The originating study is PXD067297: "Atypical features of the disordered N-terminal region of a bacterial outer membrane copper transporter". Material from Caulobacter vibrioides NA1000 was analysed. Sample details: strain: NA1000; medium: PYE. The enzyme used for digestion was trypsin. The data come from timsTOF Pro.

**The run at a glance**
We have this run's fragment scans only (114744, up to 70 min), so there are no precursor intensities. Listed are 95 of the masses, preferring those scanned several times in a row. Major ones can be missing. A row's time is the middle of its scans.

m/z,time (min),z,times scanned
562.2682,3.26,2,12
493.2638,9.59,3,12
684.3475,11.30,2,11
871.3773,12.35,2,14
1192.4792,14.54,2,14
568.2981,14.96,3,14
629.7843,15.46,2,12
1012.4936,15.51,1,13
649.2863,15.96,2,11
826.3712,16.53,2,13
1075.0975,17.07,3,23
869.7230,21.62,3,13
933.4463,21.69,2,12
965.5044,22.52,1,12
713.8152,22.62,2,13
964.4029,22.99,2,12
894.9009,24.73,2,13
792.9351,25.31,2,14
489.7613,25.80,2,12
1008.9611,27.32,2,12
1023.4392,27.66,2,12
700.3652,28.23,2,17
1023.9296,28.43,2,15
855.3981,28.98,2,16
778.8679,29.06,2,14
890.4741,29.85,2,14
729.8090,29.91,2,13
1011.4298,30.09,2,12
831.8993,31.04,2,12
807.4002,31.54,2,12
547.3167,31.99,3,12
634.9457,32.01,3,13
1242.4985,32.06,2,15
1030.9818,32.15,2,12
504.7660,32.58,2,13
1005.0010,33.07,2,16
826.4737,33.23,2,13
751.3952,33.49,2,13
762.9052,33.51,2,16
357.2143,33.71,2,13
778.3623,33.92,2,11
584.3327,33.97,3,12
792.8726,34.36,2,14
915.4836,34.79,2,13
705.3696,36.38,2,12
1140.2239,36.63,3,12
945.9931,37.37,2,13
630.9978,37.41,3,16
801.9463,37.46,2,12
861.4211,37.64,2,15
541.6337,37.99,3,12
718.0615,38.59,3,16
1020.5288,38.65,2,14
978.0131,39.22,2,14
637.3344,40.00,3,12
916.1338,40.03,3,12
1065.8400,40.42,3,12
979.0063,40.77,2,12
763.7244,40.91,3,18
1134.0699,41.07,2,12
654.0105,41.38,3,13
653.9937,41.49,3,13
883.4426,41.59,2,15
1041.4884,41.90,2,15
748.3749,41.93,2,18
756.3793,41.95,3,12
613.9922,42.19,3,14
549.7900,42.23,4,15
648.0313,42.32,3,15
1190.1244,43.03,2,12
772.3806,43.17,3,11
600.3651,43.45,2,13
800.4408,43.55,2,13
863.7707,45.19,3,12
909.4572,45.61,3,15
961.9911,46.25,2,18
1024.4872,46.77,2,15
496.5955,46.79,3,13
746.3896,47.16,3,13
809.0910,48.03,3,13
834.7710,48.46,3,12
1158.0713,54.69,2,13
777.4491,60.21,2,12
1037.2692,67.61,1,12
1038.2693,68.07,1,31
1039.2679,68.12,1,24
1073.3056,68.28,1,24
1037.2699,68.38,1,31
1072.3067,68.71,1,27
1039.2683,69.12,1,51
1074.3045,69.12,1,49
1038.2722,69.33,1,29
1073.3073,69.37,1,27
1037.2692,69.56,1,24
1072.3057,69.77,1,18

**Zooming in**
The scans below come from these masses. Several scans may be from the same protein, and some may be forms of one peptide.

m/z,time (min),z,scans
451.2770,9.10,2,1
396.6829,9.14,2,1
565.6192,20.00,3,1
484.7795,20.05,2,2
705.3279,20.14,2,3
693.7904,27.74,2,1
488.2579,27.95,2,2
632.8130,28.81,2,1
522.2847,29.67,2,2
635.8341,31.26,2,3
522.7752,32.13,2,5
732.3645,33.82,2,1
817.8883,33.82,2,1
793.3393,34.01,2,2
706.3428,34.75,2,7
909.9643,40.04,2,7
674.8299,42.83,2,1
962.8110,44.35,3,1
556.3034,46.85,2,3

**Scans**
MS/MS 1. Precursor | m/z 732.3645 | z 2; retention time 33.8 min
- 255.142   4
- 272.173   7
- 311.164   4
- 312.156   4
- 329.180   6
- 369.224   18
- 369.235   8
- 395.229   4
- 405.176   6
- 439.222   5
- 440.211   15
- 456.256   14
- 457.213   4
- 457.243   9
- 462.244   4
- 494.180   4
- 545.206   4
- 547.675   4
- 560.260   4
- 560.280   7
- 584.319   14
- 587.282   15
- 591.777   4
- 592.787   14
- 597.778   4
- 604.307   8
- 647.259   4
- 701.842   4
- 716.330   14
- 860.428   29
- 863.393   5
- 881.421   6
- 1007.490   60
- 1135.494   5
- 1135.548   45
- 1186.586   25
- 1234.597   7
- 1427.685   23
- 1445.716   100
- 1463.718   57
Peak annotations:
272.173 → y2 +PR
369.224 → y3 +P
456.256 → y4 +S
584.319 → y5 +Q
860.428 → y7 +EF
1007.490 → y8 +F
1135.548 → y9 +Q
1234.597 → y10 +V
329.180 → b3 +QTV
457.243 → b4 +Q
604.307 → b5 +F
255.142 → y2-NH3
312.156 → b3-NH3
439.222 → b4-H2O
440.211 → b4-NH3
587.282 → b5-NH3
716.330 → b6-NH3
863.393 → b7-NH3
1463.718 → parent
405.176 → int(QFE)
Proposed peptide: QTVQFEFQSPPR, 99%

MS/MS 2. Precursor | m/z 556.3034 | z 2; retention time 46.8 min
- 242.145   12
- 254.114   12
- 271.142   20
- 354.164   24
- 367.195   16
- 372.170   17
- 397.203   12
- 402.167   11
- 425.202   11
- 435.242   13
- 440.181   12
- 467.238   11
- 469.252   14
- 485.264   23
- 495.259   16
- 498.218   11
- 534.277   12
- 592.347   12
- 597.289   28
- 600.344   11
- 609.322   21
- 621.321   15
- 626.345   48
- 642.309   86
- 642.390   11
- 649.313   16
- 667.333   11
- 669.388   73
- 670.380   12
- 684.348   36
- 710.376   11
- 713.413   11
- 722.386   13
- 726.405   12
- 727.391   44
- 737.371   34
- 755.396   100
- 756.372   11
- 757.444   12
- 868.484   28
Peak annotations:
271.142 → b3 +AQA
642.309 → b6 +LEE
755.396 → b7 +L
868.484 → b8 +L
710.376 → y6-H2O
254.114 → b3-NH3
367.195 → b4-NH3
495.259 → b5-H2O
737.371 → b7-H2O
485.264 → int(LEEL)
Proposed peptide: AQALEELLQP, 90%

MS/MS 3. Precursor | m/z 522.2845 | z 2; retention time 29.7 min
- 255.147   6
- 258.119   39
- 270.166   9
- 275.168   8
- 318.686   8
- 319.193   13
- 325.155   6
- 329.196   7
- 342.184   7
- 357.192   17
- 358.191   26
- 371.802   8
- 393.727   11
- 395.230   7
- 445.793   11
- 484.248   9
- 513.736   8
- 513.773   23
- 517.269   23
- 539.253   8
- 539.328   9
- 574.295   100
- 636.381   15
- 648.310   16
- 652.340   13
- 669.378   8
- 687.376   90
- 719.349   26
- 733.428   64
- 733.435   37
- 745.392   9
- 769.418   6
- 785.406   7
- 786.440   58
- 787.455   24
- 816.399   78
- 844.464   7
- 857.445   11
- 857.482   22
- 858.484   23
Peak annotations:
275.168 → y3 +AGK
517.269 → y6 +ANG
574.295 → y7 +G
687.376 → y8 +L
786.440 → y9 +V
393.727 → y9^2
857.482 → y10 +A
258.119 → b2 +WA
357.192 → b3 +V
769.418 → y9-NH3
329.196 → a3
513.773 → parent-NH3^2
858.484 → y10 13C
Proposed peptide: WAVLGANGAGK, 99%

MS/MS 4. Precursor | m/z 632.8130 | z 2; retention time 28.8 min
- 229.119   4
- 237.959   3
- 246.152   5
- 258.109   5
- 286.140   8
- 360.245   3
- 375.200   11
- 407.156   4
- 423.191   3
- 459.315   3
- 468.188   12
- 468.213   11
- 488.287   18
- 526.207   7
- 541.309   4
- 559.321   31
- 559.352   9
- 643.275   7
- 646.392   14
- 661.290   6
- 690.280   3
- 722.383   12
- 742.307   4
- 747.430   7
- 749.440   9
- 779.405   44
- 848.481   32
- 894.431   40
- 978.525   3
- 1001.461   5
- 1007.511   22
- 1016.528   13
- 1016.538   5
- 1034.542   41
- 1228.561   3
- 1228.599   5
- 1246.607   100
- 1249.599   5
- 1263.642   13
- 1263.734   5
Peak annotations:
246.152 → y2 +AR
375.200 → y3 +E
488.287 → y4 +L
559.321 → y5 +A
722.383 → y6 +Y
779.405 → y7 +G
894.431 → y8 +D
1007.511 → y9 +L
258.109 → b2 +QE
541.309 → y5-H2O
468.213 → b4-H2O
1001.461 → b9-H2O
286.140 → int(LDG)
407.156 → int(DGYA)
Proposed peptide: QELDGYALEAR, 99%

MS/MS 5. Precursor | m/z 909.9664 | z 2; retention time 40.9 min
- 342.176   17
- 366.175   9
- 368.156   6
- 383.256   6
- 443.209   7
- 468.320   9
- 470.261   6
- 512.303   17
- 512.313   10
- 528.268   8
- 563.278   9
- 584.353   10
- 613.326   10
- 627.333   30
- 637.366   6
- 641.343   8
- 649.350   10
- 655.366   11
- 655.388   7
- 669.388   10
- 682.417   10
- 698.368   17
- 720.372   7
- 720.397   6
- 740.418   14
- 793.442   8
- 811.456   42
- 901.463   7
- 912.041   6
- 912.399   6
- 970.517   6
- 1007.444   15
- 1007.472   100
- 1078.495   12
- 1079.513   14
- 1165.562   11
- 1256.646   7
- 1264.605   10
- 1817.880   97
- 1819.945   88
Peak annotations: none made
Proposed peptide: no reliable match
Some peaks fit a peptide that may have been co-isolated: ALVVEDLAPNYAGC(cam)AVR [z=2] - b6 627.333, b7 740.418, b8 811.456, y9 1007.472, b12 1256.646

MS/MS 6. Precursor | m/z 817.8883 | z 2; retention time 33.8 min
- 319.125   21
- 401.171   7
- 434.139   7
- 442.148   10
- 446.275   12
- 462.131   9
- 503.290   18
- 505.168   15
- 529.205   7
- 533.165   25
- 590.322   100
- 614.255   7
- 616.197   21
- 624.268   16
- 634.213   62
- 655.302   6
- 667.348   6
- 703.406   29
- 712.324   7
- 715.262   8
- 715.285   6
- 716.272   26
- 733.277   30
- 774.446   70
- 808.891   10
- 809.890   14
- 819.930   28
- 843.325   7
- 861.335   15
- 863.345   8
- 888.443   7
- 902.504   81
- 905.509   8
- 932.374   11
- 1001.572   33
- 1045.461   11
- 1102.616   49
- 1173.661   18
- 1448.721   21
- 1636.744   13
Peak annotations:
446.275 → y4
503.290 → y5 +G
590.322 → y6 +S
703.406 → y7 +L
774.446 → y8 +A
902.504 → y9 +Q
1001.572 → y10 +V
1102.616 → y11 +T
1173.661 → y12 +A
667.348 → y13^2 +C(cam)
1448.721 → y14 +D
462.131 → b4
533.165 → b5 +A
634.213 → b6 +T
733.277 → b7 +V
861.335 → b8 +Q
932.374 → b9 +A
1045.461 → b10 +L
616.197 → b6-H2O
715.262 → b7-H2O
843.325 → b8-H2O
505.168 → a5
808.891 → parent-H2O^2
Proposed peptide: DADC(cam)ATVQALSGGTIR, 99%

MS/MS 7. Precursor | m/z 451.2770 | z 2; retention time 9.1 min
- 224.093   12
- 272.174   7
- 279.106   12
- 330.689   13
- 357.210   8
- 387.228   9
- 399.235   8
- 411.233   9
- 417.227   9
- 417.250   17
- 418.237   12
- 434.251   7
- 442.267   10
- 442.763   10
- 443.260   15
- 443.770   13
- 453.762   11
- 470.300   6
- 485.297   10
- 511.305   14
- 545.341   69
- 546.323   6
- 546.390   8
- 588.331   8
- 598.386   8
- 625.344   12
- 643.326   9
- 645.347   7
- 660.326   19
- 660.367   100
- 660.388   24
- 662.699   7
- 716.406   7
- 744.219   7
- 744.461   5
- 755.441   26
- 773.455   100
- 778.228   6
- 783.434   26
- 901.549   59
Peak annotations:
417.250 → y3 +IER
545.341 → y4 +K
660.367 → y5 +D
330.689 → y5^2
773.455 → y6 +L
387.228 → y6^2
357.210 → b3 +KLD
598.386 → b5 +KI
399.235 → y3-H2O
755.441 → y6-H2O
442.267 → parent-H2O^2
442.763 → parent-NH3^2
901.549 → parent
470.300 → int(LDKI)
Proposed peptide: KLDKIER, 95%

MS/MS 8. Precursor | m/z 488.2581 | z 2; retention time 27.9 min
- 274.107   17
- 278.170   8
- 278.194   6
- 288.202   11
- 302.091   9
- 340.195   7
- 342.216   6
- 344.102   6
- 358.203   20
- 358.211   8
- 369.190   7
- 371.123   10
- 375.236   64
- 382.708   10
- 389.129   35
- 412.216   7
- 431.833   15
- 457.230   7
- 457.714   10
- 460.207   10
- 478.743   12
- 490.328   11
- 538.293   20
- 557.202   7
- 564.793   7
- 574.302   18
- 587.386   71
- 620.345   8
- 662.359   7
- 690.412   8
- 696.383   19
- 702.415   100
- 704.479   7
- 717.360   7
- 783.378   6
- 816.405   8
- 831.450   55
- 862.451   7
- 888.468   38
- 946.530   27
Peak annotations:
288.202 → y2 +LR
375.236 → y3 +S
587.386 → y5 +VI
702.415 → y6 +D
831.450 → y7 +E
888.468 → y8 +G
274.107 → b3 +SGE
389.129 → b4 +D
358.211 → y3-NH3
371.123 → b4-H2O
783.378 → b8-H2O
457.230 → int(EDVI)
Proposed peptide: SGEDVISLR, 99%

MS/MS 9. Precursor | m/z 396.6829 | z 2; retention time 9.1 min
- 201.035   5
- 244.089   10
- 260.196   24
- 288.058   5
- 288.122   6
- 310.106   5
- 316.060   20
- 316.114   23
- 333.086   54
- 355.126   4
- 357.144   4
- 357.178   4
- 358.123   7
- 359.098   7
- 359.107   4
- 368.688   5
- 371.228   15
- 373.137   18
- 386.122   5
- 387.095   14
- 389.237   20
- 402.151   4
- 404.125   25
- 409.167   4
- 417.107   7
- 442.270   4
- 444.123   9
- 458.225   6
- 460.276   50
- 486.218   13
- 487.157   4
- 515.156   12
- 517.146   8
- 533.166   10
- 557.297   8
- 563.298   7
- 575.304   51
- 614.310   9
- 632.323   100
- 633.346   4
Peak annotations:
260.196 → y2 +IK
389.237 → y3 +E
460.276 → y4 +A
575.304 → y5 +D
632.323 → y6 +G
333.086 → b3 +C(cam)GD
404.125 → b4 +A
533.166 → b5 +E
371.228 → y3-H2O
442.270 → y4-H2O
557.297 → y5-H2O
614.310 → y6-H2O
515.156 → b5-H2O
316.114 → int(DAE)
373.137 → int(GDAE)
Proposed peptide: C(cam)GDAEIK, 99%

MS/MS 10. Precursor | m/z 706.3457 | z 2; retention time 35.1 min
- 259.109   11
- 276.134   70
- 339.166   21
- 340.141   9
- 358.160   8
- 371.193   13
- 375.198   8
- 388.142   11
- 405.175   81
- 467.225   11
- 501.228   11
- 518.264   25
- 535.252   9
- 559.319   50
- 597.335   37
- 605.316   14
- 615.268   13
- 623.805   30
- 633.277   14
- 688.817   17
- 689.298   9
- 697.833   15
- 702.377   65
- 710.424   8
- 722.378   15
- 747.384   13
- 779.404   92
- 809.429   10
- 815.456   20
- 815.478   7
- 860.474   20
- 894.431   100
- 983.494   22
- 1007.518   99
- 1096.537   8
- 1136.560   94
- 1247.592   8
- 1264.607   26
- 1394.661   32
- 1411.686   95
Against scan 4, the neutral mass is about 147.07 Da heavier. Shared peaks include scan 4's y3, y5, y6, y7, y8 and y9. Shifted by that mass: scan 4's b2 to 405.175 (b3 here).
Peak annotations:
375.198 → y3 +EAR
559.319 → y5 +AL
722.378 → y6 +Y
779.404 → y7 +G
894.431 → y8 +D
1007.518 → y9 +L
1136.560 → y10 +E
1264.607 → y11 +Q
276.134 → b2 +FQ
405.175 → b3 +E
518.264 → b4 +L
633.277 → b5 +D
1247.592 → y11-NH3
623.805 → y11-H2O^2
259.109 → b2-NH3
501.228 → b4-NH3
615.268 → b5-H2O
697.833 → parent-NH3^2
1411.686 → parent
358.160 → int(ELD)
371.193 → int(QEL)
Proposed peptide: FQELDGYALEAR, 99%

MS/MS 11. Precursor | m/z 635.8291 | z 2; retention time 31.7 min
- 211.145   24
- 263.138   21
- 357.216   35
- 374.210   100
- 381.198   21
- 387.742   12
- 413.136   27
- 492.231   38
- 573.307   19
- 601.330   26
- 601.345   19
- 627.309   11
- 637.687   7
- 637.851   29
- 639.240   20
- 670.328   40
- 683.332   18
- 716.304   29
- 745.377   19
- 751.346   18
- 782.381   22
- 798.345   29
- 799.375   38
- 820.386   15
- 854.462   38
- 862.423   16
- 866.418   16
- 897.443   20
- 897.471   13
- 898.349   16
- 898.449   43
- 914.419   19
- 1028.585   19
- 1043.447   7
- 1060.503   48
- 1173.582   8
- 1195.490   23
Peak annotations:
670.328 → y5
897.443 → y7 +VQ
1060.503 → y8 +Y
1173.582 → y9 +I
211.145 → b2 +PI
374.210 → b3 +Y
601.330 → b5 +VQ
627.309 → parent-NH3^2
Proposed peptide: PIYVQSC(cam)YLK, 70%; another sequence or form, 30%

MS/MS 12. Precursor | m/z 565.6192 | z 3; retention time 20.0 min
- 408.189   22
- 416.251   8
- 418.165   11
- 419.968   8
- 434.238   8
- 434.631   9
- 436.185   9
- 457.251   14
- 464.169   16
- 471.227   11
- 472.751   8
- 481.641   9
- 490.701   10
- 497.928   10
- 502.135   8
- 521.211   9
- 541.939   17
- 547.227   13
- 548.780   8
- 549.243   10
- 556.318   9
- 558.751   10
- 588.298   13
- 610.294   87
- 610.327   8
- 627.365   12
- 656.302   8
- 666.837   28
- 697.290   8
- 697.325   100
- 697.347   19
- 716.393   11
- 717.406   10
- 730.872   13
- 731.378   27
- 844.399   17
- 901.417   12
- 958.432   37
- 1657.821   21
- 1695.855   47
Peak annotations:
588.298 → y6
716.393 → y7 +K
472.751 → y9^2 +DL
730.872 → y14^2
541.939 → y15^3 +Y
434.238 → b4
Proposed peptide: AYKADMADLKDSPAAK, 90%

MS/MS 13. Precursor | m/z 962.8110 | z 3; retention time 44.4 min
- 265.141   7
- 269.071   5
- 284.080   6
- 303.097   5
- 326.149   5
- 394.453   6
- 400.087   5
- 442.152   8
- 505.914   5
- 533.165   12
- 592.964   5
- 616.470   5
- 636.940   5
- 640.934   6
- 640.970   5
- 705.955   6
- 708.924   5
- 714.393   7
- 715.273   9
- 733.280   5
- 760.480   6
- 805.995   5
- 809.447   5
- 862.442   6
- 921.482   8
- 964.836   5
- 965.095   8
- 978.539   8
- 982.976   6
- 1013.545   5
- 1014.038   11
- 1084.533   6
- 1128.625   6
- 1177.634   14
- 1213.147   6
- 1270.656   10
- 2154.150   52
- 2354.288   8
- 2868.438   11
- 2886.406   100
Compared with scan 6, this peptide measures about 1251.65 Da heavier. Shared peaks include scan 6's b5 and b7. Shifted by that mass: that scan's y9 to 2154.150 (y19 here), y11 to 2354.288 (y21 here).
Peak annotations:
1270.656 → y10
921.482 → y16^2
1013.545 → y18^2 +AL
2154.150 → y19 +Q
2354.288 → y21 +TV
1177.634 → y21^2
1213.147 → y22^2 +A
862.442 → y23^3 +C(cam)
533.165 → b5
733.280 → b7 +TV
715.273 → b7-H2O
2886.406 → parent
1014.038 → y18^2 13C
Proposed peptide: DADC(cam)ATVQALSGGTIRPIYVQSC(cam)YLK, 60%; another sequence or form, 40%

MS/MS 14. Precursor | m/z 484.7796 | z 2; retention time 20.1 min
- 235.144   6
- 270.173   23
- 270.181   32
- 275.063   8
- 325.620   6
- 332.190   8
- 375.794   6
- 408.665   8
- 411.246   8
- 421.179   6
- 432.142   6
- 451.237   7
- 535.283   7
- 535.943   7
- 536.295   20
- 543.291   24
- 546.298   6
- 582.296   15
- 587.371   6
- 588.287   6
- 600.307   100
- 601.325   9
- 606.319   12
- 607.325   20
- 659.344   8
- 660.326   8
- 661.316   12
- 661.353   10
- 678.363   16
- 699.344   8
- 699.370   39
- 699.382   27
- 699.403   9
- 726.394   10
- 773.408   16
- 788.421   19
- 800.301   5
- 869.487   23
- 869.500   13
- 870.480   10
Peak annotations:
332.190 → y4
543.291 → y6 +PN
600.307 → y7 +G
699.382 → y8 +V
869.487 → y10 +GL
270.181 → b3 +VGL
Proposed peptide: VGLVGPNGAGK, 99%

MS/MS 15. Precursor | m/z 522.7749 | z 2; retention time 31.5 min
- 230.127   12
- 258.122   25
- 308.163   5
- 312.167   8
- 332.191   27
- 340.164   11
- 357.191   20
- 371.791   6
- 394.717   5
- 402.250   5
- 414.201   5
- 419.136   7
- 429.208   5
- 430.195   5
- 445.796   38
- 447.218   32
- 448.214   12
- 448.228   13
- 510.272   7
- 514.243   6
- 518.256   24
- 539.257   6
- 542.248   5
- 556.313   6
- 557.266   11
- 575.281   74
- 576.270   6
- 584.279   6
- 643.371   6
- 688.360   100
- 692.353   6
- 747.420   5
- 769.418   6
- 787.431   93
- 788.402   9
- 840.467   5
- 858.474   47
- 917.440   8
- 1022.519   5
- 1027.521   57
Against scan 3, the neutral mass is about 0.98 Da heavier. The peaks in common include scan 3's b2 and b3. Moved by the same mass: that scan's y6 to 518.256, y7 to 575.281, y8 to 688.360, y9 to 787.431, y10 to 858.474.
Peak annotations:
332.191 → y4
447.218 → y5 +N(deam)
518.256 → y6 +A
575.281 → y7 +G
688.360 → y8 +L
787.431 → y9 +V
858.474 → y10 +A
258.122 → b2 +WA
357.191 → b3 +V
430.195 → y5-NH3
230.127 → a2
Proposed peptide: WAVLGAN(deam)GAGK, 99%

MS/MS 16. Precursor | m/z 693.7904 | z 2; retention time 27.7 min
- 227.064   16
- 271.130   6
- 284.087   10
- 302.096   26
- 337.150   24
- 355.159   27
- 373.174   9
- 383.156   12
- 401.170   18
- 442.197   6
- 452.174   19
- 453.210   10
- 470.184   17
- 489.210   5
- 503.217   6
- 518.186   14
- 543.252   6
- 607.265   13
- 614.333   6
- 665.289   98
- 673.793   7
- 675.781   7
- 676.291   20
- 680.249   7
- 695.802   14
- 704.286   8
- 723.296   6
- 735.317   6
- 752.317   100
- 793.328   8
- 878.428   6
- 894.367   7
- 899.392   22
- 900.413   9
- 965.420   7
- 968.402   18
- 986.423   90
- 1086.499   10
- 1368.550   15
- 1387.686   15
Peak annotations:
453.210 → y3 +YDR
665.289 → y5 +PD
752.317 → y6 +S
899.392 → y7 +F
986.423 → y8 +S
543.252 → y9^2 +V
302.096 → b3 +EDG
401.170 → b4 +V
968.402 → y8-H2O
227.064 → b2-H2O
284.087 → b3-H2O
383.156 → b4-H2O
470.184 → b5-H2O
704.286 → b7-H2O
373.174 → a4
Proposed peptide: EDGVSFSPDYDR, 99%

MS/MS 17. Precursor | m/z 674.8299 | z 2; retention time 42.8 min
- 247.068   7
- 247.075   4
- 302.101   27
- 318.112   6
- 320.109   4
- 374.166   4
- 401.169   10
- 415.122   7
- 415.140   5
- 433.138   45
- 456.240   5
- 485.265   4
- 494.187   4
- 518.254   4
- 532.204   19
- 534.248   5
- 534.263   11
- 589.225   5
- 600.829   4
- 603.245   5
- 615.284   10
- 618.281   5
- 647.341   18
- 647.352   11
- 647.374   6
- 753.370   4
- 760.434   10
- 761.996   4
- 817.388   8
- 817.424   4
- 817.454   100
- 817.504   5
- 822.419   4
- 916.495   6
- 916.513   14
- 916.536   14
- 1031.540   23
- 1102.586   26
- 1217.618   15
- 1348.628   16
Peak annotations:
534.263 → y5
647.352 → y6 +L
760.434 → y7 +L
817.454 → y8 +G
916.536 → y9 +V
1031.540 → y10 +D
1102.586 → y11 +A
1217.618 → y12 +D
247.075 → b2 +MD
318.112 → b3 +A
433.138 → b4 +D
532.204 → b5 +V
589.225 → b6 +G
415.122 → b4-H2O
Proposed peptide: MDADVGLLSGGWK, 99%

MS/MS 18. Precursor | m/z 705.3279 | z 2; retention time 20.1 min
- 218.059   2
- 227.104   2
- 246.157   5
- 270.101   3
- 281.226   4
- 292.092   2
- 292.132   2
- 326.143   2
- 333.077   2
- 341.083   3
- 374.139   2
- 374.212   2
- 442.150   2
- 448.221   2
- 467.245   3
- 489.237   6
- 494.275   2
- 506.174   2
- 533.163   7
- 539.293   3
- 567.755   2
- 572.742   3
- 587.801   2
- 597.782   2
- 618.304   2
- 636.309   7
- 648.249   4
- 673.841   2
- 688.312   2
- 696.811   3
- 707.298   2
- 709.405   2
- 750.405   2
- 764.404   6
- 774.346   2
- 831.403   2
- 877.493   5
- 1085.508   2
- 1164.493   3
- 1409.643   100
Peak annotations:
246.157 → y2 +AR
489.237 → y4 +QD
636.309 → y5 +F
764.404 → y6 +K
877.493 → y7 +I
539.293 → y9^2 +AE
218.059 → b2 +C(cam)G
533.163 → b5 +DAE
774.346 → b7 +IK
1164.493 → b10 +FQD
618.304 → y5-H2O
587.801 → y10-H2O^2
696.811 → parent-NH3^2
1409.643 → parent
Proposed peptide: C(cam)GDAEIKFQDAR, 99%

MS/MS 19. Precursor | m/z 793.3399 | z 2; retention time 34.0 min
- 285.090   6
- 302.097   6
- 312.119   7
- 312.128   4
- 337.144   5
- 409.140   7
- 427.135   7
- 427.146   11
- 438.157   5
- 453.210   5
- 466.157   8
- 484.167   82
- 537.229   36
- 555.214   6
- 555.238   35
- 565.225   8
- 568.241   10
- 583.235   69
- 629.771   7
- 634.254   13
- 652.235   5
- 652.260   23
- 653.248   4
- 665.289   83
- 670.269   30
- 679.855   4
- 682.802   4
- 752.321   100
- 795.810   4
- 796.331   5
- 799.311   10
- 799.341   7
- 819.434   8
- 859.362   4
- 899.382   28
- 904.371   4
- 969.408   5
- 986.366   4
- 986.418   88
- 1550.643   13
Against scan 16, the neutral mass is about 199.10 Da heavier. Recurring here: scan 16's y3, y5, y6, y7 and y8.
Peak annotations:
453.210 → y3 +YDR
568.241 → y4 +D
665.289 → y5 +P
752.321 → y6 +S
899.382 → y7 +F
986.418 → y8 +S
969.408 → y8-NH3
312.119 → b3-NH3
427.146 → b4-NH3
484.167 → b5-NH3
583.235 → b6-NH3
670.269 → b7-NH3
904.371 → b9-NH3
302.097 → int(EDG)
Proposed peptide: QAEDGVSFSPDYDR, 90%

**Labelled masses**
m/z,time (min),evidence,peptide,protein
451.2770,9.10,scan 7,KLDKIER,Probable ATP-binding protein YbiT (A0A0H3C5C8)
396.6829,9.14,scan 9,C(cam)GDAEIK,Lysozyme inhibitor LprI-like N-terminal domain-containing protein (A0A0H3CBD6)
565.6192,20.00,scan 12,AYKADMADLKDSPAAK,Lysozyme inhibitor LprI-like N-terminal domain-containing protein (A0A0H3CBD6)
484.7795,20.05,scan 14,VGLVGPNGAGK,Probable ATP-binding protein YbiT (A0A0H3C5C8)
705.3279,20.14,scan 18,C(cam)GDAEIKFQDAR,Lysozyme inhibitor LprI-like N-terminal domain-containing protein (A0A0H3CBD6)
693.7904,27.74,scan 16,EDGVSFSPDYDR,Lysozyme inhibitor LprI-like N-terminal domain-containing protein (A0A0H3CBD6)
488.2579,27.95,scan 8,SGEDVISLR,Probable ATP-binding protein YbiT (A0A0H3C5C8)
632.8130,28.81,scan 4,QELDGYALEAR,Probable ATP-binding protein YbiT (A0A0H3C5C8)
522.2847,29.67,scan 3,WAVLGANGAGK,Probable ATP-binding protein YbiT (A0A0H3C5C8)
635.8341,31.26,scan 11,PIYVQSC(cam)YLK (uncertain),"Lysozyme inhibitor LprI-like N-terminal domain-containing protein (A0A0H3CBD6), if the peptide is right"
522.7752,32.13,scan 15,WAVLGAN(deam)GAGK,Probable ATP-binding protein YbiT (A0A0H3C5C8)
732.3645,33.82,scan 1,QTVQFEFQSPPR,Probable ATP-binding protein YbiT (A0A0H3C5C8)
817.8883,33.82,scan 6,DADC(cam)ATVQALSGGTIR,Lysozyme inhibitor LprI-like N-terminal domain-containing protein (A0A0H3CBD6)
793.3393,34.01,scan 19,QAEDGVSFSPDYDR,Lysozyme inhibitor LprI-like N-terminal domain-containing protein (A0A0H3CBD6)
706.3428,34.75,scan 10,FQELDGYALEAR,Probable ATP-binding protein YbiT (A0A0H3C5C8)
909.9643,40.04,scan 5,unlabelled,-
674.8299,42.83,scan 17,MDADVGLLSGGWK,Probable ATP-binding protein YbiT (A0A0H3C5C8)
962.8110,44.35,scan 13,DADC(cam)ATVQALSGGTIRPIYVQSC(cam)YLK (uncertain),"Lysozyme inhibitor LprI-like N-terminal domain-containing protein (A0A0H3CBD6), if the peptide is right"
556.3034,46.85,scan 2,AQALEELLQP,Lysozyme inhibitor LprI-like N-terminal domain-containing protein (A0A0H3CBD6)

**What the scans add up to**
- Scans 1, 3, 4, 7, 8, 10, 14, 15 and 17: 8 peptides of Probable ATP-binding protein YbiT (CCNA_01050, A0A0H3C5C8). These scans cover residues 30-40, 129-140, 155-167, 294-300, 308-328 and 353-363 of its 542 residues.
- Scans 2, 6, 9, 12, 16, 18 and 19: 7 peptides of Lysozyme inhibitor LprI-like N-terminal domain-containing protein (CCNA_03089, A0A0H3CBD6). These scans cover residues 23-36, 52-63, 67-82, 97-112 and 128-137 of its 137 residues. Scans 11 and 13 may belong here too.